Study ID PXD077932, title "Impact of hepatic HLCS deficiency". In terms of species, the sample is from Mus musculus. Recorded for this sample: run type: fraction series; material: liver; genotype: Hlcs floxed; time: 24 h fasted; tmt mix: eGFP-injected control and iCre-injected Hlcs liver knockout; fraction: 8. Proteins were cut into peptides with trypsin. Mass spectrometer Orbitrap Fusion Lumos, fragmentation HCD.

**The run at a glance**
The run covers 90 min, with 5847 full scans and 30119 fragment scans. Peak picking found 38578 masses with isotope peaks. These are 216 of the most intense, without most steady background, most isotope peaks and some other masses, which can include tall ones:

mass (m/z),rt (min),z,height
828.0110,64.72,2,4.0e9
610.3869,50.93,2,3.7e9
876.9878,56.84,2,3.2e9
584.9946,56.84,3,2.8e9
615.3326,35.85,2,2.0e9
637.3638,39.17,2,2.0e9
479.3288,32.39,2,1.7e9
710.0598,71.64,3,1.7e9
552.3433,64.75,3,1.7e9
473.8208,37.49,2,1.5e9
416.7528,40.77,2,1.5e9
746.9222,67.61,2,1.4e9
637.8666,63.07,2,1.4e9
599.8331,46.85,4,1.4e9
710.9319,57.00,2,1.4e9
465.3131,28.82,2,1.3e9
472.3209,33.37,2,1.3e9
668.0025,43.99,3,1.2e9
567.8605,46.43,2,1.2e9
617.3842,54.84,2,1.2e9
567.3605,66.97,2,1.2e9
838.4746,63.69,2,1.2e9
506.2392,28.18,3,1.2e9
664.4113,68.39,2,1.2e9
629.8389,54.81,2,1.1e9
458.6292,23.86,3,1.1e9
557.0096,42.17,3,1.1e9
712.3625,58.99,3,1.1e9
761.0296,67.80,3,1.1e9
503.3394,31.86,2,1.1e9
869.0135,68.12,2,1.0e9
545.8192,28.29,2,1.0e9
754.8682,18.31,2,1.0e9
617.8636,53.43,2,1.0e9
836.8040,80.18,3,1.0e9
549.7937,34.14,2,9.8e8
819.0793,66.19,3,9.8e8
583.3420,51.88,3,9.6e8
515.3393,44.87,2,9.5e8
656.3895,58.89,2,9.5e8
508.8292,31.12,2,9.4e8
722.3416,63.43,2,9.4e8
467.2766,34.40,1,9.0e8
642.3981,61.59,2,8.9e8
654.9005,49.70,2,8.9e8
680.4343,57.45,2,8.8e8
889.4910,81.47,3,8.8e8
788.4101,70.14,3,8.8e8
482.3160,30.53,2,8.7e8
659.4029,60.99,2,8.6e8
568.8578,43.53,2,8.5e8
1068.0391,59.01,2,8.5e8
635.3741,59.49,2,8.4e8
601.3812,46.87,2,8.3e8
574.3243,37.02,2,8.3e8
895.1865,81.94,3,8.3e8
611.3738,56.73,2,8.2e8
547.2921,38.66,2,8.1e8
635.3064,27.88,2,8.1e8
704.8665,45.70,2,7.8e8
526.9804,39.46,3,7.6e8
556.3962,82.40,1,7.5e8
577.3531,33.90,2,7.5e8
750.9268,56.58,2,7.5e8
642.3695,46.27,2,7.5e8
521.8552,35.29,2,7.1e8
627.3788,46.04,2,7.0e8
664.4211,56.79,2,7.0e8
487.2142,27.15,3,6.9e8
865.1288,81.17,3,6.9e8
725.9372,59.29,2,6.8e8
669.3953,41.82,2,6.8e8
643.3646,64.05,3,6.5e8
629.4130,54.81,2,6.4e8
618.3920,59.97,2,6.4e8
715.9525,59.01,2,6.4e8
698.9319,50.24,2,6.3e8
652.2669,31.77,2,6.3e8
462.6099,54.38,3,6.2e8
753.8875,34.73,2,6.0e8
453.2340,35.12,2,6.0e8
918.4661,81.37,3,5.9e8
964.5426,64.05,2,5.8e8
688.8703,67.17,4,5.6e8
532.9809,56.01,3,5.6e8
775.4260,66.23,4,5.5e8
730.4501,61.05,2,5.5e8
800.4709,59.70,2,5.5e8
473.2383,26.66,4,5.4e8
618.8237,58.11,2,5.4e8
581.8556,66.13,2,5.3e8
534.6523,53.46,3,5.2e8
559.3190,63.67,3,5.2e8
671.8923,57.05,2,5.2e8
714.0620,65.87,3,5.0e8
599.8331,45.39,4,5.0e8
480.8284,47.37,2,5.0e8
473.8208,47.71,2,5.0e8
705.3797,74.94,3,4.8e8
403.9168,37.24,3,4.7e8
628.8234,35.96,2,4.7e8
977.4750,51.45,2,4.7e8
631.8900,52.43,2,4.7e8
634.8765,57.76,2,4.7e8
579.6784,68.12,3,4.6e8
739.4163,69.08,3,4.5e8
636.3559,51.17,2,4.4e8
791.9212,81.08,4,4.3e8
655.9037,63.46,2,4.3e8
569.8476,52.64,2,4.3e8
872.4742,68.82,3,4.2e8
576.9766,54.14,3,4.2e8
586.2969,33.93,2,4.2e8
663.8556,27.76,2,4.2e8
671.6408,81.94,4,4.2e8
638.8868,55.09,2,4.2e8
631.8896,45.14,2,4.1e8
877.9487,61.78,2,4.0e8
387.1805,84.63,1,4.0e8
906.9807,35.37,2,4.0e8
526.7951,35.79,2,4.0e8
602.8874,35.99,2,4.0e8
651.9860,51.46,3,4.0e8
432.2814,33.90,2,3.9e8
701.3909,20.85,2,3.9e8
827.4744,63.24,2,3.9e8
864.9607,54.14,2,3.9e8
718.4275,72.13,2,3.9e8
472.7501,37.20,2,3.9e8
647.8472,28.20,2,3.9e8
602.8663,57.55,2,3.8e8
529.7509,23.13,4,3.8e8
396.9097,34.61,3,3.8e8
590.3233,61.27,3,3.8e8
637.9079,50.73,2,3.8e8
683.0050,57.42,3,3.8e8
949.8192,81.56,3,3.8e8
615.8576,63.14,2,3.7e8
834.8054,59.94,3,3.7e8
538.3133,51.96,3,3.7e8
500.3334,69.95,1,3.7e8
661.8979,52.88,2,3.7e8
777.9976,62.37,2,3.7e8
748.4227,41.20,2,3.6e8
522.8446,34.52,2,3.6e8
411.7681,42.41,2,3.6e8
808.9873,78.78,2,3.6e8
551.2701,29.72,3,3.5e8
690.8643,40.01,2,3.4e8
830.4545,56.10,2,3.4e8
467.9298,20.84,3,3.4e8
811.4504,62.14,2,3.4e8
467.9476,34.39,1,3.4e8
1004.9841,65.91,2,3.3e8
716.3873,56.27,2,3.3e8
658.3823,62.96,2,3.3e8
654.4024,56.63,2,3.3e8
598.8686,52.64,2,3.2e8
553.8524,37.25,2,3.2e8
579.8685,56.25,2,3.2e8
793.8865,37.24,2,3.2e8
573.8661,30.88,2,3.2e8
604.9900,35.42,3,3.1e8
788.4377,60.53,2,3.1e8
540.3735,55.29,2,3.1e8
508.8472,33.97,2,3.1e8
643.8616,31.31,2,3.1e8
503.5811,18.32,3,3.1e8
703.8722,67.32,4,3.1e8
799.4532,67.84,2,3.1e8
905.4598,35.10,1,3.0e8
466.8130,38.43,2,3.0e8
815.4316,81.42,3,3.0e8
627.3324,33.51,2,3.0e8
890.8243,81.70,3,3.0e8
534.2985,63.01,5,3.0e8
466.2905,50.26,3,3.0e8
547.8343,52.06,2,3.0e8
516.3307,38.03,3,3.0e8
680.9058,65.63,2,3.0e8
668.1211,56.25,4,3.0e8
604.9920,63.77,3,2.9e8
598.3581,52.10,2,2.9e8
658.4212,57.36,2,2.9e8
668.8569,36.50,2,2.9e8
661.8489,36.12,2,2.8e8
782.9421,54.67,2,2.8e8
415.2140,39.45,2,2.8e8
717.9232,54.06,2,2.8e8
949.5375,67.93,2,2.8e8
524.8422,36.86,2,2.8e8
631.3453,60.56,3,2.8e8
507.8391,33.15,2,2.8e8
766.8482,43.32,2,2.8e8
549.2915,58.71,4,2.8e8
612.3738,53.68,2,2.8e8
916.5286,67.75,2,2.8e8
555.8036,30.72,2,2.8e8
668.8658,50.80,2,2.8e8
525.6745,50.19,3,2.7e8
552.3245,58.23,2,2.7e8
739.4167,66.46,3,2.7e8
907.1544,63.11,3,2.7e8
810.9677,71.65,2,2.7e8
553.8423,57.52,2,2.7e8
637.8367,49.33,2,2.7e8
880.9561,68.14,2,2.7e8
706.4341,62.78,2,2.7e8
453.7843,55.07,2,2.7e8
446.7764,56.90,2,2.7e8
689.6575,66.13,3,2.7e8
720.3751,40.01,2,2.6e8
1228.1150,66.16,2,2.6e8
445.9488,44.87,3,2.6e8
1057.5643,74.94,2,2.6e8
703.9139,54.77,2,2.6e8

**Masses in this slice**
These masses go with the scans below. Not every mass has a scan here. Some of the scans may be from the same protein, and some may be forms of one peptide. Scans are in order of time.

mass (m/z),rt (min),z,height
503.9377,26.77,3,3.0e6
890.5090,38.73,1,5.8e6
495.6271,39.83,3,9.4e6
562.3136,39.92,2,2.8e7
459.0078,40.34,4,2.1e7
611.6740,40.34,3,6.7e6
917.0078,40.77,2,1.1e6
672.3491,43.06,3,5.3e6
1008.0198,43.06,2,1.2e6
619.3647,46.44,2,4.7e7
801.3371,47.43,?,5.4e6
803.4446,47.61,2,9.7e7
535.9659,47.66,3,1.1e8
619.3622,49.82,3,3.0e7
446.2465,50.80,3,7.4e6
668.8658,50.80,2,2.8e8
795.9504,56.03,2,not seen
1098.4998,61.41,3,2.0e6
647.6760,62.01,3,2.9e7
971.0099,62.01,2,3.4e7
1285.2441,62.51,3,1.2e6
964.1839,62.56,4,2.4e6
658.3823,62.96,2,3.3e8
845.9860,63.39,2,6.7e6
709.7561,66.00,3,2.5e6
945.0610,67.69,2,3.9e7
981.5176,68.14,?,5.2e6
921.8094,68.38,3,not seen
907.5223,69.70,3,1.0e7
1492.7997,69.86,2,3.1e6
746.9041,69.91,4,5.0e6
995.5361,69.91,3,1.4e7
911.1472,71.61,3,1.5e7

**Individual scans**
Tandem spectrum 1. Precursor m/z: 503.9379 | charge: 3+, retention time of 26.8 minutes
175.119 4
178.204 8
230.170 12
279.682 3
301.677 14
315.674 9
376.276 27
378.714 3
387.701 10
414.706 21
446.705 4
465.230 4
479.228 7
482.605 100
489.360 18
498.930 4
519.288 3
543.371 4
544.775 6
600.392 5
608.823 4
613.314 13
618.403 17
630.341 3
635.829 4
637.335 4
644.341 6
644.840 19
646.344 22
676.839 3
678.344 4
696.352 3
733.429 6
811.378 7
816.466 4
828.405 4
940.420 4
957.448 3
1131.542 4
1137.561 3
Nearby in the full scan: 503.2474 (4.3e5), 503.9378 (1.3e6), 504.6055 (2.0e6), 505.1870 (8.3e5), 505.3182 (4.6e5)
Top hit: [+229.1629]-ERDM[+15.9949]DELK[+229.1629]
Certainty: 99%
From: Sodium/potassium-transporting ATPase subunit alpha-1 (Atp1a1, Q8VDN2)
Peak identities: 376.276 is y1 +K[+229.1629], 489.360 is y2 +L, 618.403 is y3 +E, 733.429 is y4 +D, 630.341 is b3 +[+229.1629]-ERD, 315.674 is b3²⁺, 446.705 is b5²⁺ +M[+15.9949]D, 600.392 is y3-H2O, 816.466 is y5-CH4SO, 613.314 is b3-NH3, 828.405 is b5-CH4SO, 957.448 is b6-CH4SO, 482.605 is p-CH4SO³⁺, 230.170 is intact tag

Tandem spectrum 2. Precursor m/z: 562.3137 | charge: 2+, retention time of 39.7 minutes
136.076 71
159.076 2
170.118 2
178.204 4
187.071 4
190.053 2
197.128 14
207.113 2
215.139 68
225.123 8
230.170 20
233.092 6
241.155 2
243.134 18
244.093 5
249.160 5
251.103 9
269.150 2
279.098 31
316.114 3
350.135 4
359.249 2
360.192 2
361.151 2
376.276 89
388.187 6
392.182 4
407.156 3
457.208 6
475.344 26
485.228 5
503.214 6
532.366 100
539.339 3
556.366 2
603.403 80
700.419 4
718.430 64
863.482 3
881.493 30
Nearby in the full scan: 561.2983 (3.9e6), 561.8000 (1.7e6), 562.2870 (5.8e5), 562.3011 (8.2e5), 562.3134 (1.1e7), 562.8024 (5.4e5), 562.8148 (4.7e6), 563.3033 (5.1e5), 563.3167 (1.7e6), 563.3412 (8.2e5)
Top hit: ELYDAGVK[+229.1629]
Certainty: 99%
From: Annexin A2 (Anxa2, P07356)
Peak identities: 376.276 is y1 +K[+229.1629], 475.344 is y2 +V, 532.366 is y3 +G, 603.403 is y4 +A, 718.430 is y5 +D, 881.493 is y6 +Y, 243.134 is b2 +EL, 359.249 is y1-NH3, 700.419 is y5-H2O, 863.482 is y6-H2O, 225.123 is b2-H2O, 388.187 is b3-H2O, 503.214 is b4-H2O, 215.139 is a2, 159.076 is DA-CO internal, 187.071 is DA internal, 244.093 is DAG internal, 251.103 is YD-CO internal, 279.098 is YD internal, 350.135 is YDA internal, 392.182 is LYD internal, 407.156 is YDAG internal, 136.076 is imm. Y, 230.170 is intact tag

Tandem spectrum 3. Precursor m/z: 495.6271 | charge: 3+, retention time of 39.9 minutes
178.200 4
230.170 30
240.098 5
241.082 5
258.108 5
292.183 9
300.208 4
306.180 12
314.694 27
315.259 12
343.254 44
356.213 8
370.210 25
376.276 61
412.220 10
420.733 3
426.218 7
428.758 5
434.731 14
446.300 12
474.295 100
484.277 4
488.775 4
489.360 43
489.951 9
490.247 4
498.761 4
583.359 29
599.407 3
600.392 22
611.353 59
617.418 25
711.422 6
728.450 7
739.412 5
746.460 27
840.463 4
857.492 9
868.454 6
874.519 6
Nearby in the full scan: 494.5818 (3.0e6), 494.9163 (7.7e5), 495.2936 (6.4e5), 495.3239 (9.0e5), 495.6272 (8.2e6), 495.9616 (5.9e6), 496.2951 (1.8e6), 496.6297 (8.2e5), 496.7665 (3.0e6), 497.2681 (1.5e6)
Top hit: [+229.1629]-LMHQEQLK[+229.1629]
Certainty: 99%
From: 3-hydroxyanthranilate 3,4-dioxygenase (Haao, Q78JT3)
Peak identities: 376.276 is y1 +K[+229.1629], 489.360 is y2 +L, 617.418 is y3 +Q, 746.460 is y4 +E, 874.519 is y5 +Q, 343.254 is b1 +[+229.1629]-L, 474.295 is b2 +M, 611.353 is b3 +H, 306.180 is b3²⁺, 739.412 is b4 +Q, 370.210 is b4²⁺, 868.454 is b5 +E, 434.731 is b5²⁺, 498.761 is b6²⁺ +Q, 599.407 is y3-H2O, 600.392 is y3-NH3, 728.450 is y4-H2O, 857.492 is y5-NH3, 428.758 is y5-H2O²⁺, 426.218 is b5-NH3²⁺, 490.247 is b6-NH3²⁺, 315.259 is a1, 446.300 is a2, 583.359 is a3, 711.422 is a4, 840.463 is a5, 489.951 is p-NH3³⁺, 240.098 is QE-H2O internal, 258.108 is QE internal, 230.170 is intact tag

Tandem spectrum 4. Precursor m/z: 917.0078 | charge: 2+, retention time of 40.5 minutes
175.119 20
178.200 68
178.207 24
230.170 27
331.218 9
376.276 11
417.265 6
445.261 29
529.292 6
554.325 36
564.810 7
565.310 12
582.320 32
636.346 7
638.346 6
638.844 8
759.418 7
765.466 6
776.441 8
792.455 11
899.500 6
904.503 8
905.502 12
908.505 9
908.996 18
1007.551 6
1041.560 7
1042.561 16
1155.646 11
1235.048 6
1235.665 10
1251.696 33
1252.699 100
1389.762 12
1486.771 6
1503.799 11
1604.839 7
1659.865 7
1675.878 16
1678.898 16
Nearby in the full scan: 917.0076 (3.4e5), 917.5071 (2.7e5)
Top hit: [+229.1629]-TNHPLHQAFLQAAR
Certainty: 99%
From: Choline dehydrogenase, mitochondrial (Chdh, Q8BJ64)
Peak identities: 175.119 is y1 +R, 776.441 is y7, 904.503 is y8 +Q, 1041.560 is y9 +H, 1251.696 is y11 +PL, 331.218 is b1 +[+229.1629]-T, 445.261 is b2 +N, 582.320 is b3 +H, 792.455 is b5 +PL, 529.292 is b7²⁺ +HQ, 564.810 is b8²⁺ +A, 638.346 is b9²⁺ +F, 759.418 is y7-NH3, 417.265 is a2, 554.325 is a3, 230.170 is intact tag, 638.844 is b9²⁺ isotope

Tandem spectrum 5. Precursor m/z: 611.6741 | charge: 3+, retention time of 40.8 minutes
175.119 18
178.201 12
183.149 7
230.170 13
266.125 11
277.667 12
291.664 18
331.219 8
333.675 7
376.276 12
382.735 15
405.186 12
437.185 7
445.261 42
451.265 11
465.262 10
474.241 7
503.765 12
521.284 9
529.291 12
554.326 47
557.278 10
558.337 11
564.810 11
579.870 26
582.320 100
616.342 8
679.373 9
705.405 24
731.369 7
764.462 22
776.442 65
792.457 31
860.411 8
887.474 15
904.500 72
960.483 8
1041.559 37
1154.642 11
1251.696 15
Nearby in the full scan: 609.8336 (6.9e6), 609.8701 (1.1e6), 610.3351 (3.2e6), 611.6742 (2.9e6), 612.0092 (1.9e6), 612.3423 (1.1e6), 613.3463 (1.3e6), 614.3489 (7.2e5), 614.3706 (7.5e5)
The same neutral mass as scan 4, at another charge and at about the same time. The peaks in common include scan 4's b5, b7²⁺, b8²⁺, y1, y7, y8, y9 and y11.
Top hit: [+229.1629]-TNHPLHQAFLQAAR
Certainty: 98%
From: Choline dehydrogenase, mitochondrial (Chdh, Q8BJ64)
Peak identities: 175.119 is y1 +R, 558.337 is y5, 705.405 is y6 +F, 776.442 is y7 +A, 904.500 is y8 +Q, 1041.559 is y9 +H, 521.284 is y9²⁺, 1154.642 is y10 +L, 1251.696 is y11 +P, 331.219 is b1 +[+229.1629]-T, 445.261 is b2 +N, 582.320 is b3 +H, 291.664 is b3²⁺, 679.373 is b4 +P, 792.457 is b5 +L, 465.262 is b6²⁺ +H, 529.291 is b7²⁺ +Q, 564.810 is b8²⁺ +A, 887.474 is y8-NH3, 554.326 is a3, 764.462 is a5, 266.125 is HQ internal, 230.170 is intact tag

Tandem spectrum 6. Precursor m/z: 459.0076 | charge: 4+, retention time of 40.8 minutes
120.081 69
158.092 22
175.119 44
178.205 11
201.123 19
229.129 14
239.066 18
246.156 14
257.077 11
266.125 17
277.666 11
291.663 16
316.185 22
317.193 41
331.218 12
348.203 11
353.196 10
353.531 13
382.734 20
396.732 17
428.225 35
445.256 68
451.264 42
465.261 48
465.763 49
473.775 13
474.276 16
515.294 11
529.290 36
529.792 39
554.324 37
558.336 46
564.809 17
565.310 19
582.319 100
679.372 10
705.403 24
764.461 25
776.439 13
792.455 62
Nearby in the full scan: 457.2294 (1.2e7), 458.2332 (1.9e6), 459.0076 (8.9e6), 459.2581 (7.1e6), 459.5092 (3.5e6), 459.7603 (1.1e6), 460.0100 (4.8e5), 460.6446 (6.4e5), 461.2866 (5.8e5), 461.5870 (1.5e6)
Same neutral mass as scan 4, in a different charge state and at about the same time. Shared peaks include that scan's b1, b2, b3, b5, b7²⁺, b8²⁺, y1 and y7.
Top hit: [+229.1629]-TNHPLHQAFLQAAR
Certainty: 99%
From: Choline dehydrogenase, mitochondrial (Chdh, Q8BJ64)
Peak identities: 175.119 is y1 +R, 246.156 is y2 +A, 317.193 is y3 +A, 558.336 is y5 +LQ, 705.403 is y6 +F, 776.439 is y7 +A, 331.218 is b1 +[+229.1629]-T, 445.256 is b2 +N, 582.319 is b3 +H, 291.663 is b3²⁺, 679.372 is b4 +P, 792.455 is b5 +L, 396.732 is b5²⁺, 465.261 is b6²⁺ +H, 529.290 is b7²⁺ +Q, 353.196 is b7³⁺, 564.809 is b8²⁺ +A, 158.092 is y1-NH3, 229.129 is y2-NH3, 428.225 is y4-NH3, 554.324 is a3, 764.461 is a5, 266.125 is HQ internal, 348.203 is HPL internal, 120.081 is imm. F, 353.531 is b7³⁺ isotope, 465.763 is b6²⁺ isotope, 529.792 is b7²⁺ isotope, 565.310 is b8²⁺ isotope

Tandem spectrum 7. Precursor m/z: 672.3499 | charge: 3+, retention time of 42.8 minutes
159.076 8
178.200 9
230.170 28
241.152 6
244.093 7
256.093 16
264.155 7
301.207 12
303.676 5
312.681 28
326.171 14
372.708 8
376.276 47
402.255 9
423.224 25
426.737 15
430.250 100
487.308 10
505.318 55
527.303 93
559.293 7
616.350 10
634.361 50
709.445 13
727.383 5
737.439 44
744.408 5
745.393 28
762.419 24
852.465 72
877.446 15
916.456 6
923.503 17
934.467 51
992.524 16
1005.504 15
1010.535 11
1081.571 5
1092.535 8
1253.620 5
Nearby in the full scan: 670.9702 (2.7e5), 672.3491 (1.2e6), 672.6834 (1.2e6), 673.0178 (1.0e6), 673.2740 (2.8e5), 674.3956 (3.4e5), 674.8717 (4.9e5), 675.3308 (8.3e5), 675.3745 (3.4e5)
Top hit: [+229.1629]-AEPPLN[+0.9840]ASAGDQEEK[+229.1629]
Certainty: 99%
From: Hypoxia up-regulated protein 1 (Hyou1, Q9JKR6)
Peak identities: 376.276 is y1 +K[+229.1629], 505.318 is y2 +E, 634.361 is y3 +E, 762.419 is y4 +Q, 877.446 is y5 +D, 934.467 is y6 +G, 1005.504 is y7 +A, 1092.535 is y8 +S, 301.207 is b1 +[+229.1629]-A, 430.250 is b2 +E, 527.303 is b3 +P, 737.439 is b5 +PL, 852.465 is b6 +N[+0.9840], 923.503 is b7 +A, 1010.535 is b8 +S, 1081.571 is b9 +A, 1253.620 is b11 +GD, 487.308 is y2-H2O, 616.350 is y3-H2O, 744.408 is y4-H2O, 745.393 is y4-NH3, 372.708 is y4-H2O²⁺, 916.456 is y6-H2O, 992.524 is b8-H2O, 402.255 is a2, 709.445 is a5, 159.076 is AS internal, 244.093 is DQ internal, 326.171 is PLN[+0.9840] internal, 423.224 is PPLN[+0.9840] internal, 230.170 is intact tag

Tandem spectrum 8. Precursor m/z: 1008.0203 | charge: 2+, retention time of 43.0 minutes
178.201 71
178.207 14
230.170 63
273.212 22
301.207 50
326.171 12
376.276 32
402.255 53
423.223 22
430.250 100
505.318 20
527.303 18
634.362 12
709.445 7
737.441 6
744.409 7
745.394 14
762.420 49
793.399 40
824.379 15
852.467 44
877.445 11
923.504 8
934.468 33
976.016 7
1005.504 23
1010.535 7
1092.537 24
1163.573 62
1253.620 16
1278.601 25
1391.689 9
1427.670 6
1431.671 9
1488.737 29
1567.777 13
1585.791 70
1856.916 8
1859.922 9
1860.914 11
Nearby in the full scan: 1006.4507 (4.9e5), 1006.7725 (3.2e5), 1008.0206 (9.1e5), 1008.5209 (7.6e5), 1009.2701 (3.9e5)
Same neutral mass as scan 7, at another charge and at about the same time. The peaks in common include scan 7's y1, y2, y3, y4, y5, y6, y7 and y8.
Top hit: [+229.1629]-AEPPLN[+0.9840]ASAGDQEEK[+229.1629]
Certainty: 99%
From: Hypoxia up-regulated protein 1 (Hyou1, Q9JKR6)
Peak identities: 376.276 is y1 +K[+229.1629], 505.318 is y2 +E, 634.362 is y3 +E, 762.420 is y4 +Q, 877.445 is y5 +D, 934.468 is y6 +G, 1005.504 is y7 +A, 1092.537 is y8 +S, 1163.573 is y9 +A, 1278.601 is y10 +N[+0.9840], 1391.689 is y11 +L, 1488.737 is y12 +P, 1585.791 is y13 +P, 793.399 is y13²⁺, 301.207 is b1 +[+229.1629]-A, 430.250 is b2 +E, 527.303 is b3 +P, 737.441 is b5 +PL, 852.467 is b6 +N[+0.9840], 923.504 is b7 +A, 1010.535 is b8 +S, 1253.620 is b11 +AGD, 744.409 is y4-H2O, 745.394 is y4-NH3, 1567.777 is y13-H2O, 273.212 is a1, 402.255 is a2, 709.445 is a5, 326.171 is PLN[+0.9840] internal, 423.223 is PPLN[+0.9840] internal, 230.170 is intact tag

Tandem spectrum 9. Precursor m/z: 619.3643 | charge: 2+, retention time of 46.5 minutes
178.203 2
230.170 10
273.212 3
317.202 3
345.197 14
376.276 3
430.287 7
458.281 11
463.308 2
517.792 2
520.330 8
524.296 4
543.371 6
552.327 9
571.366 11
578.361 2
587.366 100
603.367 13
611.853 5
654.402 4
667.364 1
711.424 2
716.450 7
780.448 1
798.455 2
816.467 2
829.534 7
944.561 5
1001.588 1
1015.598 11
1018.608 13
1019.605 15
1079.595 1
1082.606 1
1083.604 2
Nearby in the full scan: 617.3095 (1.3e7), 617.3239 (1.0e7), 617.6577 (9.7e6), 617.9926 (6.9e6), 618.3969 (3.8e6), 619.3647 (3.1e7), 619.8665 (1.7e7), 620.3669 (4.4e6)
Top hit: [+229.1629]-DLLM[+15.9949]GSK[+229.1629]
Certainty: 99%
From: Choline dehydrogenase, mitochondrial (Chdh, Q8BJ64)
Peak identities: 376.276 is y1 +K[+229.1629], 463.308 is y2 +S, 520.330 is y3 +G, 667.364 is y4 +M[+15.9949], 780.448 is y5 +L, 345.197 is b1 +[+229.1629]-D, 458.281 is b2 +L, 571.366 is b3 +L, 603.367 is y4-CH4SO, 716.450 is y5-CH4SO, 829.534 is y6-CH4SO, 654.402 is b4-CH4SO, 711.424 is b5-CH4SO, 798.455 is b6-CH4SO, 317.202 is a1, 430.287 is a2, 543.371 is a3, 587.366 is p-CH4SO²⁺, 230.170 is intact tag

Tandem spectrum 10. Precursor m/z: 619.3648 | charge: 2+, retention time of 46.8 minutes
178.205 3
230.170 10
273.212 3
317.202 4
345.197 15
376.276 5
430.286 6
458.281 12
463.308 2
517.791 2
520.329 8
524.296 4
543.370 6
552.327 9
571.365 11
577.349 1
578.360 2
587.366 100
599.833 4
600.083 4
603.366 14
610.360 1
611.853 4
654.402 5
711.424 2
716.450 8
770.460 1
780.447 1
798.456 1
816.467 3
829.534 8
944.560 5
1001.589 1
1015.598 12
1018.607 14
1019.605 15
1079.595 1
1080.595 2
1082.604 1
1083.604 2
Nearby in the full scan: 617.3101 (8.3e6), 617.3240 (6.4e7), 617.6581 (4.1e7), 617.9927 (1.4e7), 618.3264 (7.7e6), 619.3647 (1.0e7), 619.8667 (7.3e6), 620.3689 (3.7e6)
The same precursor as scan 9 and at about the same time. Shared peaks include that scan's b1, b2, b3, y1, y2, y3 and y5.
Top hit: [+229.1629]-DLLM[+15.9949]GSK[+229.1629]
Certainty: 99%
From: Choline dehydrogenase, mitochondrial (Chdh, Q8BJ64)
Peak identities: 376.276 is y1 +K[+229.1629], 463.308 is y2 +S, 520.329 is y3 +G, 780.447 is y5 +LM[+15.9949], 345.197 is b1 +[+229.1629]-D, 458.281 is b2 +L, 571.365 is b3 +L, 603.366 is y4-CH4SO, 716.450 is y5-CH4SO, 829.534 is y6-CH4SO, 654.402 is b4-CH4SO, 711.424 is b5-CH4SO, 798.456 is b6-CH4SO, 317.202 is a1, 430.286 is a2, 543.370 is a3, 587.366 is p-CH4SO²⁺, 610.360 is p-H2O²⁺, 230.170 is intact tag

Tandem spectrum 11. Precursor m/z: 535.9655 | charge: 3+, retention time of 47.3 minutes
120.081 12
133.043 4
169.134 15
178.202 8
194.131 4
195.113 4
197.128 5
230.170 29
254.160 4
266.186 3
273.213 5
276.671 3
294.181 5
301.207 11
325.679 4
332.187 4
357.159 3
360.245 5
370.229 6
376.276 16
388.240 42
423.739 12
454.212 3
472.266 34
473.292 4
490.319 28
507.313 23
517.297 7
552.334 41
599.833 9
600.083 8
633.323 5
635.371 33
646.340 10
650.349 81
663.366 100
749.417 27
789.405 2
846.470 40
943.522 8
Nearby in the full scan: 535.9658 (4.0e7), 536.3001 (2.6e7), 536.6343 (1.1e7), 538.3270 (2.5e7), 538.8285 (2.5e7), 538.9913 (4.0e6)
Top hit: [+229.1629]-ASFQPPVC[+57.0215]NK[+229.1629]
Certainty: 99%
From: 3-hydroxyanthranilate 3,4-dioxygenase (Haao, Q78JT3)
Peak identities: 376.276 is y1 +K[+229.1629], 490.319 is y2 +N, 650.349 is y3 +C[+57.0215], 325.679 is y3²⁺, 749.417 is y4 +V, 846.470 is y5 +P, 423.739 is y5²⁺, 943.522 is y6 +P, 472.266 is y6²⁺, 301.207 is b1 +[+229.1629]-A, 388.240 is b2 +S, 663.366 is b4 +FQ, 473.292 is y2-NH3, 633.323 is y3-NH3, 370.229 is b2-H2O, 517.297 is b3-H2O, 646.340 is b4-NH3, 273.213 is a1, 360.245 is a2, 507.313 is a3, 635.371 is a4, 169.134 is PV-CO internal, 195.113 is PP internal, 197.128 is PV internal, 294.181 is PPV internal, 357.159 is PVC[+57.0215] internal, 454.212 is PPVC[+57.0215] internal, 120.081 is imm. F, 133.043 is imm. C(cam), 230.170 is intact tag

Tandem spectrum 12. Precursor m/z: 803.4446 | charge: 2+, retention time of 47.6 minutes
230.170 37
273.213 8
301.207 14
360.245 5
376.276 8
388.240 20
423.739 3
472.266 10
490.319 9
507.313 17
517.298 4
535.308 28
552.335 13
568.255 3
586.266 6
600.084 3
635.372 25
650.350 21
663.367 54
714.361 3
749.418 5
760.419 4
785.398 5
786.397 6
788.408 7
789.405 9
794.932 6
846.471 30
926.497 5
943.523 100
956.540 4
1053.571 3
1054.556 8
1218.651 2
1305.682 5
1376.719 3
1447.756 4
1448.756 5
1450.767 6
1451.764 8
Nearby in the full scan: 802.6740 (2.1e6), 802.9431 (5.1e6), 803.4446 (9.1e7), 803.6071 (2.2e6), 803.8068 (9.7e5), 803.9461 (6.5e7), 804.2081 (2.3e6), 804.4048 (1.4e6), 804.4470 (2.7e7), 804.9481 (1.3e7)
The same neutral mass as scan 11, at another charge and at about the same time. Shared peaks include that scan's y1, y2, y3, y4, y5, y5²⁺, y6 and y6²⁺.
Top hit: [+229.1629]-ASFQPPVC[+57.0215]NK[+229.1629]
Certainty: 99%
From: 3-hydroxyanthranilate 3,4-dioxygenase (Haao, Q78JT3)
Peak identities: 376.276 is y1 +K[+229.1629], 490.319 is y2 +N, 650.350 is y3 +C[+57.0215], 749.418 is y4 +V, 846.471 is y5 +P, 423.739 is y5²⁺, 943.523 is y6 +P, 472.266 is y6²⁺, 1218.651 is y8 +FQ, 1305.682 is y9 +S, 301.207 is b1 +[+229.1629]-A, 388.240 is b2 +S, 535.308 is b3 +F, 663.367 is b4 +Q, 760.419 is b5 +P, 956.540 is b7 +PV, 926.497 is y6-NH3, 1054.556 is y7-NH3, 517.298 is b3-H2O, 273.213 is a1, 360.245 is a2, 507.313 is a3, 635.372 is a4, 794.932 is p-NH3²⁺, 568.255 is PPVC[+57.0215]N internal, 230.170 is intact tag

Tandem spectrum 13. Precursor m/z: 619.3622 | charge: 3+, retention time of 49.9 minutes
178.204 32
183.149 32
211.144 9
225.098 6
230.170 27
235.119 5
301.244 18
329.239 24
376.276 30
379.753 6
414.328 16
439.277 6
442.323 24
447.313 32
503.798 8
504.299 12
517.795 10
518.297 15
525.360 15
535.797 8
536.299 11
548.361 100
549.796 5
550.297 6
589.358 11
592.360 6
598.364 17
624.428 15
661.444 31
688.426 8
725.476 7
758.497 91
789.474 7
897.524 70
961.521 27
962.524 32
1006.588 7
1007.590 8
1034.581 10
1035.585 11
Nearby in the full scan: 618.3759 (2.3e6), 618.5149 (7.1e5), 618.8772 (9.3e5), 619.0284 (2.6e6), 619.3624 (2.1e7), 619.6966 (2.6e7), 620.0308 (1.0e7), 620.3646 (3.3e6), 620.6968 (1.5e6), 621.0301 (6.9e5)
Top hit: [+229.1629]-VIM[+15.9949]VTGDHPITAK[+229.1629]
Certainty: 99%
From: Sodium/potassium-transporting ATPase subunit alpha-1 (Atp1a1, Q8VDN2) (or a close relative)
Peak identities: 376.276 is y1 +K[+229.1629], 447.313 is y2 +A, 548.361 is y3 +T, 661.444 is y4 +I, 758.497 is y5 +P, 379.753 is y5²⁺, 329.239 is b1 +[+229.1629]-V, 442.323 is b2 +I, 589.358 is b3 +M[+15.9949], 688.426 is b4 +V, 789.474 is b5 +T, 961.521 is b7 +GD, 549.796 is b8²⁺ +H, 439.277 is y6-H2O²⁺, 525.360 is b3-CH4SO, 624.428 is b4-CH4SO, 725.476 is b5-CH4SO, 897.524 is b7-CH4SO, 1034.581 is b8-CH4SO, 301.244 is a1, 414.328 is a2, 183.149 is PI-CO internal, 211.144 is PI internal, 235.119 is HP internal, 230.170 is intact tag, 550.297 is b8²⁺ isotope, 962.524 is b7 isotope, 1035.585 is b8-CH4SO isotope

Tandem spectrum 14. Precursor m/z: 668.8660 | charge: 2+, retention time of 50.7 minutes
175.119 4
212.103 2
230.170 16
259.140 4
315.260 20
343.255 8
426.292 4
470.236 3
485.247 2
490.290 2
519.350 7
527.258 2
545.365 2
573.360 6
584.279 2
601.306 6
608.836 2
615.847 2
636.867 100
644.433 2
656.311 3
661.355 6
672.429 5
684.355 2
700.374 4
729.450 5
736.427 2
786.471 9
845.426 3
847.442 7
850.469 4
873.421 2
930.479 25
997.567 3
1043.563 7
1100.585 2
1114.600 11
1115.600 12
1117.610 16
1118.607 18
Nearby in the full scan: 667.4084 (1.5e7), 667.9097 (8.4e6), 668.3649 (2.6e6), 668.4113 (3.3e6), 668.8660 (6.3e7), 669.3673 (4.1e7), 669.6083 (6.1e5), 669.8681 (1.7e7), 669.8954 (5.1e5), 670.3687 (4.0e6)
Top hit: [+229.1629]-IM[+15.9949]FVGGPNTR
Certainty: 99%
From: 3-hydroxyanthranilate 3,4-dioxygenase (Haao, Q78JT3)
Peak identities: 175.119 is y1 +R, 601.306 is y6, 700.374 is y7 +V, 847.442 is y8 +F, 343.255 is b1 +[+229.1629]-I, 490.290 is b2 +M[+15.9949], 736.427 is b4 +FV, 850.469 is b6 +GG, 259.140 is y2-NH3, 470.236 is y4-NH3, 527.258 is y5-NH3, 584.279 is y6-NH3, 930.479 is y9-CH4SO, 426.292 is b2-CH4SO, 573.360 is b3-CH4SO, 672.429 is b4-CH4SO, 729.450 is b5-CH4SO, 786.471 is b6-CH4SO, 997.567 is b8-CH4SO, 1043.563 is b8-H2O, 315.260 is a1, 636.867 is p-CH4SO²⁺, 212.103 is GGP internal, 230.170 is intact tag

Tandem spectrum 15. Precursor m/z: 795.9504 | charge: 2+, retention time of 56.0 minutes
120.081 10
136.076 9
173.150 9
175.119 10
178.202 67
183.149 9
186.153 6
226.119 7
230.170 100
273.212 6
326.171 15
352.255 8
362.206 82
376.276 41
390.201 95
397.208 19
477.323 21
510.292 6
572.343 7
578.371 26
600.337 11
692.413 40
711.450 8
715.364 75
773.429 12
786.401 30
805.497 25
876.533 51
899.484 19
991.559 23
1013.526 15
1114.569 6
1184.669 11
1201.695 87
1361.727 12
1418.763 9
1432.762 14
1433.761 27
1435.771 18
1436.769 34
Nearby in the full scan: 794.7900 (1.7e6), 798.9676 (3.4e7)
Top hit: [+229.1629]-C[+57.0215]PLDALNTTK[+229.1629]
Certainty: 99%
From: 5'-AMP-activated protein kinase catalytic subunit alpha-2 (Prkaa2, Q8BRK8)
Peak identities: 376.276 is y1 +K[+229.1629], 477.323 is y2 +T, 578.371 is y3 +T, 692.413 is y4 +N, 805.497 is y5 +L, 876.533 is y6 +A, 991.559 is y7 +D, 1201.695 is y9 +PL, 390.201 is b1 +[+229.1629]-C[+57.0215], 600.337 is b3 +PL, 715.364 is b4 +D, 786.401 is b5 +A, 899.484 is b6 +L, 1013.526 is b7 +N, 1114.569 is b8 +T, 1184.669 is y9-NH3, 362.206 is a1, 572.343 is a3, 326.171 is PLD internal, 397.208 is PLDA internal, 510.292 is PLDAL internal, 230.170 is intact tag

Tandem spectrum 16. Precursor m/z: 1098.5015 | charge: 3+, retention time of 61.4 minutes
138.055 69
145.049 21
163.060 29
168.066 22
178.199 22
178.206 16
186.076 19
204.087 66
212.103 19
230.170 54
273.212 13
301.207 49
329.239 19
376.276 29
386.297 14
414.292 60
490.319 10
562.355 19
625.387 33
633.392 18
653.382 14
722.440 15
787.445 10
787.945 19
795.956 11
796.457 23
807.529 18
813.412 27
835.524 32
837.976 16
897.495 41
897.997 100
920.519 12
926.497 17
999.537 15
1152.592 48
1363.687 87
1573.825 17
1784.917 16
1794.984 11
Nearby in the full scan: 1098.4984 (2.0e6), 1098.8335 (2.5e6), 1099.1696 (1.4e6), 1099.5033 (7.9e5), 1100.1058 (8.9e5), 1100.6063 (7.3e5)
Top hit: [+229.1629]-VIN[+1702.5813]DTWAWK[+229.1629]
Certainty: 90%
From: Hypoxia up-regulated protein 1 (Hyou1, Q9JKR6)
Peak identities: 376.276 is y1 +K[+229.1629], 562.355 is y2 +W, 633.392 is y3 +A, 920.519 is y5 +TW, 329.239 is b1 +[+229.1629]-V, 653.382 is b4-H2O, 138.055 is ox HexNAc fragment, 168.066 is ox HexNAc-2H2O, 186.076 is ox HexNAc-H2O, 204.087 is ox HexNAc, 795.956 is Y0²⁺, 897.495 is Y1²⁺, 230.170 is intact tag

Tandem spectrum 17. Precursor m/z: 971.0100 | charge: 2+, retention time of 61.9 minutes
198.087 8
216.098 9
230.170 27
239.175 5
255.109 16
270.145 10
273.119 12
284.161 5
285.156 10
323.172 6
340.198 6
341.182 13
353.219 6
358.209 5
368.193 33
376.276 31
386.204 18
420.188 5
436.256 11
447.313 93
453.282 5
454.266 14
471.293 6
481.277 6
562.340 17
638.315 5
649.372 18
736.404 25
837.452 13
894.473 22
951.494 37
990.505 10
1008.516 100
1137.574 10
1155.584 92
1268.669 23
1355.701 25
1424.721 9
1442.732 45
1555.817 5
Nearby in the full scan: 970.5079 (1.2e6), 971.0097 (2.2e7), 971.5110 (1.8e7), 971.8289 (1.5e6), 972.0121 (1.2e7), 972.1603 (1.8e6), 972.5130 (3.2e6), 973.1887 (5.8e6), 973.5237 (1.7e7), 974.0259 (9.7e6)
Top hit: LGNTISSLFGGGTSSDAK[+229.1629]
Certainty: 99%
From: Hypoxia up-regulated protein 1 (Hyou1, Q9JKR6)
Peak identities: 376.276 is y1 +K[+229.1629], 447.313 is y2 +A, 562.340 is y3 +D, 649.372 is y4 +S, 736.404 is y5 +S, 837.452 is y6 +T, 894.473 is y7 +G, 951.494 is y8 +G, 1008.516 is y9 +G, 1155.584 is y10 +F, 1268.669 is y11 +L, 1355.701 is y12 +S, 1442.732 is y13 +S, 1555.817 is y14 +I, 285.156 is b3 +LGN, 386.204 is b4 +T, 990.505 is y9-H2O, 1137.574 is y10-H2O, 1424.721 is y13-H2O, 368.193 is b4-H2O, 481.277 is b5-H2O, 358.209 is a4, 198.087 is NT-H2O internal, 216.098 is NT internal, 255.109 is GNT-H2O internal, 273.119 is GNT internal, 230.170 is intact tag

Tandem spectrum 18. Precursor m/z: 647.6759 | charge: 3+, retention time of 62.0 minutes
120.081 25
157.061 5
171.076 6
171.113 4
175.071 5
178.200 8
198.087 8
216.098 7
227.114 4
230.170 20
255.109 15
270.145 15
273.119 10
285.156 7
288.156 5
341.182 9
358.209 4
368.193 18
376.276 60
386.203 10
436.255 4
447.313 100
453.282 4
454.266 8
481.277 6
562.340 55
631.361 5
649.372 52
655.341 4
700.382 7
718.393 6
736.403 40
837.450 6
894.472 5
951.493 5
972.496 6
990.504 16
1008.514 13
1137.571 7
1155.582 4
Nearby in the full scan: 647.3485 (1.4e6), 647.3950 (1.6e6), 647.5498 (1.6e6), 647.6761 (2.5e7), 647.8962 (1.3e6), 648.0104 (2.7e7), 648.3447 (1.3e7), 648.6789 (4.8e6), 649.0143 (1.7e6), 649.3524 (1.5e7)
The same neutral mass as scan 17, at another charge and at about the same time. Recurring here: that scan's y3, y4, y5, y6, y7, y8, y9 and y10.
Top hit: LGNTISSLFGGGTSSDAK[+229.1629]
Certainty: 99%
From: Hypoxia up-regulated protein 1 (Hyou1, Q9JKR6)
Peak identities: 376.276 is y1 +K[+229.1629], 447.313 is y2 +A, 562.340 is y3 +D, 649.372 is y4 +S, 736.403 is y5 +S, 837.450 is y6 +T, 894.472 is y7 +G, 951.493 is y8 +G, 1008.514 is y9 +G, 1155.582 is y10 +F, 171.113 is b2 +LG, 285.156 is b3 +N, 386.203 is b4 +T, 631.361 is y4-H2O, 718.393 is y5-H2O, 990.504 is y9-H2O, 1137.571 is y10-H2O, 368.193 is b4-H2O, 481.277 is b5-H2O, 655.341 is b7-H2O, 358.209 is a4, 157.061 is SS-H2O internal, 175.071 is SS internal, 198.087 is NT-H2O internal, 216.098 is NT internal, 255.109 is GNT-H2O internal, 270.145 is ISS-H2O internal, 273.119 is GNT internal, 288.156 is ISS internal, 120.081 is imm. F, 230.170 is intact tag

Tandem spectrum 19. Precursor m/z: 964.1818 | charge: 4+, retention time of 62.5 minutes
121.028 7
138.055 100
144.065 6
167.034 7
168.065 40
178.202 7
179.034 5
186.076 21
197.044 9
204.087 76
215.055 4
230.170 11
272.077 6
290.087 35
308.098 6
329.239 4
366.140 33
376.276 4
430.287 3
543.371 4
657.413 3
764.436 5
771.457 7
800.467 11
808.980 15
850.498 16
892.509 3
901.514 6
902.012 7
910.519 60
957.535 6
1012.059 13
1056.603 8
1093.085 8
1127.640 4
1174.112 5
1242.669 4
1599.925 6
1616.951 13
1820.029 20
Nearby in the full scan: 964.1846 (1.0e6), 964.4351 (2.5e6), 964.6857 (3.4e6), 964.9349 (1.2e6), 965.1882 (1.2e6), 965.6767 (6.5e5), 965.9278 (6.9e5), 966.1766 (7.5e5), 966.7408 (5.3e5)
Top hit: [+229.1629]-VTINNWVAN[+2236.7623]K[+229.1629]
Certainty: 90%
From: Antithrombin-III (Serpinc1, P32261)
Peak identities: 376.276 is y1 +K[+229.1629], 329.239 is b1 +[+229.1629]-V, 430.287 is b2 +T, 543.371 is b3 +I, 657.413 is b4 +N, 771.457 is b5 +N, 957.535 is b6 +W, 1056.603 is b7 +V, 1127.640 is b8 +A, 138.055 is ox HexNAc fragment, 144.065 is ox HexNAc fragment, 168.065 is ox HexNAc-2H2O, 186.076 is ox HexNAc-H2O, 204.087 is ox HexNAc, 290.087 is ox NeuGc-H2O, 308.098 is ox NeuGc, 366.140 is ox HexHexNAc, 808.980 is Y0²⁺, 910.519 is Y1²⁺, 1012.059 is Y2²⁺, 1093.085 is Y3²⁺, 1174.112 is Y4²⁺, 1616.951 is Y0, 1820.029 is Y1, 230.170 is intact tag

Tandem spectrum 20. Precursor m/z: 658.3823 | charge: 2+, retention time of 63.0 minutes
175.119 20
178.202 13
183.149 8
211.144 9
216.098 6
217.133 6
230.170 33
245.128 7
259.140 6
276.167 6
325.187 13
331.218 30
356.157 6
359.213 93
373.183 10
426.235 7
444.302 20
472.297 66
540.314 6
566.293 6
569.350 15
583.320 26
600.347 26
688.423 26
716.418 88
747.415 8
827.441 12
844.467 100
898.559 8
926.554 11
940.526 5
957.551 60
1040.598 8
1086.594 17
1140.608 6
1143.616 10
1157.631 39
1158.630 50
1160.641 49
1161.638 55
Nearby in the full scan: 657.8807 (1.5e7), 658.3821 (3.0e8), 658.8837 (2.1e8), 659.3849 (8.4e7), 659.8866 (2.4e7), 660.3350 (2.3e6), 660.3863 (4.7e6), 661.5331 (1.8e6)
Top hit: [+229.1629]-ELPFPLNTR
Certainty: 99%
From: 3-hydroxyanthranilate 3,4-dioxygenase (Haao, Q78JT3)
Peak identities: 175.119 is y1 +R, 276.167 is y2 +T, 600.347 is y5 +PLN, 747.415 is y6 +F, 844.467 is y7 +P, 957.551 is y8 +L, 359.213 is b1 +[+229.1629]-E, 472.297 is b2 +L, 569.350 is b3 +P, 716.418 is b4 +F, 926.554 is b6 +PL, 1040.598 is b7 +N, 259.140 is y2-NH3, 373.183 is y3-NH3, 583.320 is y5-NH3, 827.441 is y7-NH3, 940.526 is y8-NH3, 331.218 is a1, 444.302 is a2, 688.423 is a4, 898.559 is a6, 183.149 is LP-CO internal, 211.144 is LP internal, 216.098 is NT internal, 217.133 is PF-CO internal, 245.128 is PF internal, 325.187 is PLN internal, 426.235 is PLNT internal, 230.170 is intact tag

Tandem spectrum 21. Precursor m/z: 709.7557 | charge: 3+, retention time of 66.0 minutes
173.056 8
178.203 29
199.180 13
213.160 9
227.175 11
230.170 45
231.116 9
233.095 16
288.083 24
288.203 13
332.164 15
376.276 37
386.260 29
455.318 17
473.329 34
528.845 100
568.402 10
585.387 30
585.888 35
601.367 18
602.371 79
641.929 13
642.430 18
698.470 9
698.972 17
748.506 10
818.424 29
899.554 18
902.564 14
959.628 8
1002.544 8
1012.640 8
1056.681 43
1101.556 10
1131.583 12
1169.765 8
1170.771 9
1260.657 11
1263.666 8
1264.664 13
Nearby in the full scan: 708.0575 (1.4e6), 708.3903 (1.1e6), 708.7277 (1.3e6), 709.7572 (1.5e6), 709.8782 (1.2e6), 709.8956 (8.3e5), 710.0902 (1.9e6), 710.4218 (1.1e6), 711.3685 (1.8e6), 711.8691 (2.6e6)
Top hit: GDDITMVLILPK[+229.1629]PEK[+229.1629]
Certainty: 99%
From: Antithrombin-III (Serpinc1, P32261)
Peak identities: 376.276 is y1 +K[+229.1629], 602.371 is y3 +PE, 959.628 is y4 +K[+229.1629], 1056.681 is y5 +P, 528.845 is y5²⁺, 1169.765 is y6 +L, 585.387 is y6²⁺, 641.929 is y7²⁺ +I, 698.470 is y8²⁺ +L, 173.056 is b2 +GD, 288.083 is b3 +D, 199.180 is LI-CO internal, 213.160 is VL internal, 227.175 is LI internal, 231.116 is MV internal, 233.095 is TM internal, 332.164 is TMV internal, 455.318 is PK[+229.1629] internal, 568.402 is LPK[+229.1629] internal, 230.170 is intact tag, 585.888 is y6²⁺ isotope, 642.430 is y7²⁺ isotope, 1170.771 is y6 isotope

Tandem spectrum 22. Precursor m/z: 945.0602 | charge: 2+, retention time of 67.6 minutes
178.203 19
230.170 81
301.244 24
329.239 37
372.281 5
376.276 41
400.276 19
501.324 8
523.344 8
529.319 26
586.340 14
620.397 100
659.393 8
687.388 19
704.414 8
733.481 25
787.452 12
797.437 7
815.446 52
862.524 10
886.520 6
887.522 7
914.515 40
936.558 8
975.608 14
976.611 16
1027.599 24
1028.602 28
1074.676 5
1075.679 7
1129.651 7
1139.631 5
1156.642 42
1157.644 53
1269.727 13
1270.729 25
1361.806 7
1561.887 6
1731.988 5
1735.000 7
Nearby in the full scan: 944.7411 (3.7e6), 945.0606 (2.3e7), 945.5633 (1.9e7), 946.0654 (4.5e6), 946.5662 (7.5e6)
Top hit: [+229.1629]-VAEGTQVLELPFK[+229.1629]
Certainty: 99%
From: Antithrombin-III (Serpinc1, P32261)
Peak identities: 376.276 is y1 +K[+229.1629], 523.344 is y2 +F, 620.397 is y3 +P, 733.481 is y4 +L, 862.524 is y5 +E, 975.608 is y6 +L, 1074.676 is y7 +V, 329.239 is b1 +[+229.1629]-V, 400.276 is b2 +A, 529.319 is b3 +E, 586.340 is b4 +G, 687.388 is b5 +T, 815.446 is b6 +Q, 914.515 is b7 +V, 1027.599 is b8 +L, 1156.642 is b9 +E, 1269.727 is b10 +L, 797.437 is b6-H2O, 301.244 is a1, 372.281 is a2, 501.324 is a3, 659.393 is a5, 787.452 is a6, 886.520 is a7, 230.170 is intact tag, 887.522 is a7 isotope, 976.611 is y6 isotope, 1028.602 is b8 isotope, 1157.644 is b9 isotope

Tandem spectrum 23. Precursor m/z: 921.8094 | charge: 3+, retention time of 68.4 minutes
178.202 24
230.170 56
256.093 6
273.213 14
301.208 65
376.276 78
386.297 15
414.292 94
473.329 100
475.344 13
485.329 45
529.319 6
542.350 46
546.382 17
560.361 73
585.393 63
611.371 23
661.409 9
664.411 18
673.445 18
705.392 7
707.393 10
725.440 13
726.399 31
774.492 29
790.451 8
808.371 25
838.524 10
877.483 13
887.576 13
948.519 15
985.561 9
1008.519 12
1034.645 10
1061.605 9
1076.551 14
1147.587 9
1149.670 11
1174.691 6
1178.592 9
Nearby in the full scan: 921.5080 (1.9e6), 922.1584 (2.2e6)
Top hit: [+229.1629]-LSATSTW[+31.9898]LEDEGFGATTVM[+15.9949]LK[+229.1629]
Certainty: 40%
Also possible: [+229.1629]-GARPPSMNLFRQTC[+57.0215]WGDSPK[+229.1629], probability 20%
More than one sequence is compatible with the scan.
From: Hypoxia up-regulated protein 1 (Hyou1, Q9JKR6), if the peptide is right
Peak identities, taking the likeliest candidate: 376.276 is y1 +K[+229.1629], 790.451 is b6, 1008.519 is b7 +W[+31.9898], 473.329 is a3, 230.170 is intact tag

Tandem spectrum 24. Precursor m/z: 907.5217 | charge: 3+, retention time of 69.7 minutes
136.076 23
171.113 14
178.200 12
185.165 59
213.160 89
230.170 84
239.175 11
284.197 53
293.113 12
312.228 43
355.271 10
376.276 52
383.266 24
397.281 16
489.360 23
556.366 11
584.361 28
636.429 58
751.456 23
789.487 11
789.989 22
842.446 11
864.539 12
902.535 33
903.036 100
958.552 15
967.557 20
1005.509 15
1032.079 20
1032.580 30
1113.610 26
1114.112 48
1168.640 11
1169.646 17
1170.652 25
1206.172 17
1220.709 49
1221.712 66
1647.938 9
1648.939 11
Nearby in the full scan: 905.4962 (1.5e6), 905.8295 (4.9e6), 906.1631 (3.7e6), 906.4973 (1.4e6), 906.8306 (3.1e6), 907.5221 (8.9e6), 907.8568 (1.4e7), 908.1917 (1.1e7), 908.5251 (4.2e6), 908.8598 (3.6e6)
Top hit: VLVALYEEPEK[+229.1629]PTSALDFLK[+229.1629]
Certainty: 99%
From: c-Myc-binding protein (Mycbp, Q9EQS3)
Peak identities: 376.276 is y1 +K[+229.1629], 489.360 is y2 +L, 636.429 is y3 +F, 751.456 is y4 +D, 864.539 is y5 +L, 1220.709 is y9, 789.487 is y10²⁺ +K[+229.1629], 902.535 is y12²⁺ +PE, 1169.646 is y16²⁺, 213.160 is b2 +VL, 312.228 is b3 +V, 383.266 is b4 +A, 958.552 is y13-NH3²⁺, 185.165 is a2, 355.271 is a4, 171.113 is VA internal, 284.197 is LVA internal, 293.113 is YE internal, 397.281 is LVAL internal, 556.366 is K[+229.1629]PT internal, 584.361 is PEK[+229.1629] internal, 136.076 is imm. Y, 230.170 is intact tag, 1221.712 is y9 isotope

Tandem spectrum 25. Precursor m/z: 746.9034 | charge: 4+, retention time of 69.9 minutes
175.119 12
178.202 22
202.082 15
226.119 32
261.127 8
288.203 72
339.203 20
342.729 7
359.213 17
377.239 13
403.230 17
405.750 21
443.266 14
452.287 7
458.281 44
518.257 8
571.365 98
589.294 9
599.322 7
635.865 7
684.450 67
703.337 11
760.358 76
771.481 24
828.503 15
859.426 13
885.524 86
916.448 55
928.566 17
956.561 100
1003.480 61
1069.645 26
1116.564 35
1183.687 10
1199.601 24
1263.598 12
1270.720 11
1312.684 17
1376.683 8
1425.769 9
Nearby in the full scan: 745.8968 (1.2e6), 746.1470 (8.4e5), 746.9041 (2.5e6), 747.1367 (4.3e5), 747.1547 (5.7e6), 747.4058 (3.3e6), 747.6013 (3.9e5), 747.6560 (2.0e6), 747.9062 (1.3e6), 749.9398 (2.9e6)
Top hit: [+229.1629]-EVILSGGAINSPQLLM[+15.9949]LSGVGNADDLR
Certainty: 99%
From: Choline dehydrogenase, mitochondrial (Chdh, Q8BJ64)
Peak identities: 175.119 is y1 +R, 288.203 is y2 +L, 403.230 is y3 +D, 518.257 is y4 +D, 589.294 is y5 +A, 703.337 is y6 +N, 760.358 is y7 +G, 859.426 is y8 +V, 916.448 is y9 +G, 1003.480 is y10 +S, 1116.564 is y11 +L, 1263.598 is y12 +M[+15.9949], 1376.683 is y13 +L, 359.213 is b1 +[+229.1629]-E, 458.281 is b2 +V, 571.365 is b3 +I, 684.450 is b4 +L, 771.481 is b5 +S, 828.503 is b6 +G, 885.524 is b7 +G, 956.561 is b8 +A, 1069.645 is b9 +I, 1183.687 is b10 +N, 1270.720 is b11 +S, 1199.601 is y12-CH4SO, 1312.684 is y13-CH4SO, 1425.769 is y14-CH4SO, 928.566 is a8, 202.082 is NS internal, 226.119 is PQ internal, 261.127 is LM[+15.9949] internal, 339.203 is PQL internal, 452.287 is PQLL internal, 599.322 is PQLLM[+15.9949] internal

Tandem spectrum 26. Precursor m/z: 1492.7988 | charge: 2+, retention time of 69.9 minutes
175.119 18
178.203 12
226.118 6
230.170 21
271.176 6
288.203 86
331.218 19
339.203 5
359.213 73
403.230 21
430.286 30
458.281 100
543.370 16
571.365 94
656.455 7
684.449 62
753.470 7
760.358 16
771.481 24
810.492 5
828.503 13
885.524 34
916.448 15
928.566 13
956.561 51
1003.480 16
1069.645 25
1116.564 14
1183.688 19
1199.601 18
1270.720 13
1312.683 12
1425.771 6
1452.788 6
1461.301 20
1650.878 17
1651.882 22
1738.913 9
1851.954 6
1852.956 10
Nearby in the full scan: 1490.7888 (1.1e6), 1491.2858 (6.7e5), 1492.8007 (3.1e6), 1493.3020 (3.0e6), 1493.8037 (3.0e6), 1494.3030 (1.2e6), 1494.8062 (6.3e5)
The same neutral mass as scan 25, at another charge and at about the same time. The peaks in common include that scan's b11, y1, y2, y3, y7, y9, y10 and y11.
Top hit: [+229.1629]-EVILSGGAINSPQLLM[+15.9949]LSGVGNADDLR
Certainty: 99%
From: Choline dehydrogenase, mitochondrial (Chdh, Q8BJ64)
Peak identities: 175.119 is y1 +R, 288.203 is y2 +L, 403.230 is y3 +D, 760.358 is y7, 916.448 is y9 +GV, 1003.480 is y10 +S, 1116.564 is y11 +L, 359.213 is b1 +[+229.1629]-E, 458.281 is b2 +V, 571.365 is b3 +I, 684.449 is b4 +L, 771.481 is b5 +S, 828.503 is b6 +G, 885.524 is b7 +G, 956.561 is b8 +A, 1069.645 is b9 +I, 1183.688 is b10 +N, 1270.720 is b11 +S, 271.176 is y2-NH3, 1199.601 is y12-CH4SO, 1312.683 is y13-CH4SO, 1425.771 is y14-CH4SO, 1650.878 is y16-CH4SO, 1851.954 is y18-CH4SO, 753.470 is b5-H2O, 810.492 is b6-H2O, 331.218 is a1, 430.286 is a2, 543.370 is a3, 656.455 is a4, 928.566 is a8, 226.118 is PQ internal, 339.203 is PQL internal, 230.170 is intact tag, 1651.882 is y16-CH4SO isotope, 1852.956 is y18-CH4SO isotope

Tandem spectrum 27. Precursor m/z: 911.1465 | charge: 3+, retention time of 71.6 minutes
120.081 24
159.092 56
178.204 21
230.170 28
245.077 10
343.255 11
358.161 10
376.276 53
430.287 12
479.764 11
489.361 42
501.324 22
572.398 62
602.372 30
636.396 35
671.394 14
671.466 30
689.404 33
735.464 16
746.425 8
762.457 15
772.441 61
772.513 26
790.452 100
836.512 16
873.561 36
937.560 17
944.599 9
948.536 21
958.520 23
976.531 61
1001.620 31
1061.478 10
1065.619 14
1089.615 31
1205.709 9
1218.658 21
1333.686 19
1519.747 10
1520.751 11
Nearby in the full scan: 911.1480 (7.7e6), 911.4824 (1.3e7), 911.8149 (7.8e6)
Top hit: [+229.1629]-LSATSTWLEDEGFGATTVM[+15.9949]LK[+229.1629]
Certainty: 99%
From: Hypoxia up-regulated protein 1 (Hyou1, Q9JKR6)
Peak identities: 376.276 is y1 +K[+229.1629], 489.361 is y2 +L, 636.396 is y3 +M[+15.9949], 735.464 is y4 +V, 836.512 is y5 +T, 937.560 is y6 +T, 1065.619 is y8 +GA, 343.255 is b1 +[+229.1629]-L, 430.287 is b2 +S, 501.324 is b3 +A, 602.372 is b4 +T, 689.404 is b5 +S, 790.452 is b6 +T, 976.531 is b7 +W, 1089.615 is b8 +L, 1218.658 is b9 +E, 1333.686 is b10 +D, 1519.747 is b12 +EG, 572.398 is y3-CH4SO, 671.466 is y4-CH4SO, 772.513 is y5-CH4SO, 873.561 is y6-CH4SO, 944.599 is y7-CH4SO, 1001.620 is y8-CH4SO, 1205.709 is y10-CH4SO, 671.394 is b5-H2O, 772.441 is b6-H2O, 958.520 is b7-H2O, 762.457 is a6, 948.536 is a7, 245.077 is ED internal, 358.161 is LED internal, 120.081 is imm. F, 159.092 is imm. W, 230.170 is intact tag, 1520.751 is b12 isotope

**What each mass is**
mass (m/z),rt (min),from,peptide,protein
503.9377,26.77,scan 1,[+229.1629]-ERDM[+15.9949]DELK[+229.1629],Atp1a1
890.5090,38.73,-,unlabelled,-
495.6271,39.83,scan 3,[+229.1629]-LMHQEQLK[+229.1629],Haao
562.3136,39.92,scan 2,ELYDAGVK[+229.1629],Anxa2
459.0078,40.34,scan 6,[+229.1629]-TNHPLHQAFLQAAR,Chdh
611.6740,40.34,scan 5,[+229.1629]-TNHPLHQAFLQAAR,Chdh
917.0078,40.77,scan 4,[+229.1629]-TNHPLHQAFLQAAR,Chdh
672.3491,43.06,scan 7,[+229.1629]-AEPPLN[+0.9840]ASAGDQEEK[+229.1629],Hyou1
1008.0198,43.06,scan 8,[+229.1629]-AEPPLN[+0.9840]ASAGDQEEK[+229.1629],Hyou1
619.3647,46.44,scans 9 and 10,[+229.1629]-DLLM[+15.9949]GSK[+229.1629],Chdh
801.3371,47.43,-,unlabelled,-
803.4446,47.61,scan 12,[+229.1629]-ASFQPPVC[+57.0215]NK[+229.1629],Haao
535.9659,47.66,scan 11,[+229.1629]-ASFQPPVC[+57.0215]NK[+229.1629],Haao
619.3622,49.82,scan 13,[+229.1629]-VIM[+15.9949]VTGDHPITAK[+229.1629],Atp1a1 (or a close relative)
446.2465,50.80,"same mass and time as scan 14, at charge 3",[+229.1629]-IM[+15.9949]FVGGPNTR,Haao
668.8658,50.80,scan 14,[+229.1629]-IM[+15.9949]FVGGPNTR,Haao
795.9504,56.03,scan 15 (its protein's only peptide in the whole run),[+229.1629]-C[+57.0215]PLDALNTTK[+229.1629],Prkaa2 (rests on one peptide)
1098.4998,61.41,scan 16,[+229.1629]-VIN[+1702.5813]DTWAWK[+229.1629],Hyou1
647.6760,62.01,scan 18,LGNTISSLFGGGTSSDAK[+229.1629],Hyou1
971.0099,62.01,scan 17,LGNTISSLFGGGTSSDAK[+229.1629],Hyou1
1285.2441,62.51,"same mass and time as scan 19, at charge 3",[+229.1629]-VTINNWVAN[+2236.7623]K[+229.1629],Serpinc1
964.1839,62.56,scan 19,[+229.1629]-VTINNWVAN[+2236.7623]K[+229.1629],Serpinc1
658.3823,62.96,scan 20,[+229.1629]-ELPFPLNTR,Haao
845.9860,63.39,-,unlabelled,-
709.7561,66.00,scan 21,GDDITMVLILPK[+229.1629]PEK[+229.1629],Serpinc1
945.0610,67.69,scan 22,[+229.1629]-VAEGTQVLELPFK[+229.1629],Serpinc1
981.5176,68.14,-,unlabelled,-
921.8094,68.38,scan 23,[+229.1629]-LSATSTW[+31.9898]LEDEGFGATTVM[+15.9949]LK[+229.1629] (only a guess),"Hyou1, if the peptide is right"
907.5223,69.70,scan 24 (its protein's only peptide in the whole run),VLVALYEEPEK[+229.1629]PTSALDFLK[+229.1629],Mycbp (rests on one peptide)
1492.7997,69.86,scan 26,[+229.1629]-EVILSGGAINSPQLLM[+15.9949]LSGVGNADDLR,Chdh
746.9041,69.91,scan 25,[+229.1629]-EVILSGGAINSPQLLM[+15.9949]LSGVGNADDLR,Chdh
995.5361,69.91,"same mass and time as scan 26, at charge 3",[+229.1629]-EVILSGGAINSPQLLM[+15.9949]LSGVGNADDLR,Chdh
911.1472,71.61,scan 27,[+229.1629]-LSATSTWLEDEGFGATTVM[+15.9949]LK[+229.1629],Hyou1

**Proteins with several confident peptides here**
- Scans 1 and 13: 2 peptides of Sodium/potassium-transporting ATPase subunit alpha-1 (Atp1a1, Q8VDN2). These scans cover residues 29-36 and 613-625 of its 1023 residues. 1 of the peptides could also come from a close relative.
- Scans 3, 11, 12, 14 and 20: 4 peptides of 3-hydroxyanthranilate 3,4-dioxygenase (Haao, Q78JT3). These scans cover residues 16-43 and 167-175 of its 286 residues.
- Scans 4, 5, 6, 9, 10, 25 and 26: 3 peptides of Choline dehydrogenase, mitochondrial (Chdh, Q8BJ64). These scans cover residues 78-84, 196-209 and 293-319 of its 596 residues.
- Scans 7, 8, 16, 17, 18 and 27: 4 peptides of Hypoxia up-regulated protein 1 (Hyou1, Q9JKR6). These scans cover residues 577-594, 775-795, 860-868 and 926-940 of its 999 residues. Scan 23 may belong here too.
- Scans 19, 21 and 22: 3 peptides of Antithrombin-III (Serpinc1, P32261). These scans cover residues 217-226 and 296-323 of its 465 residues.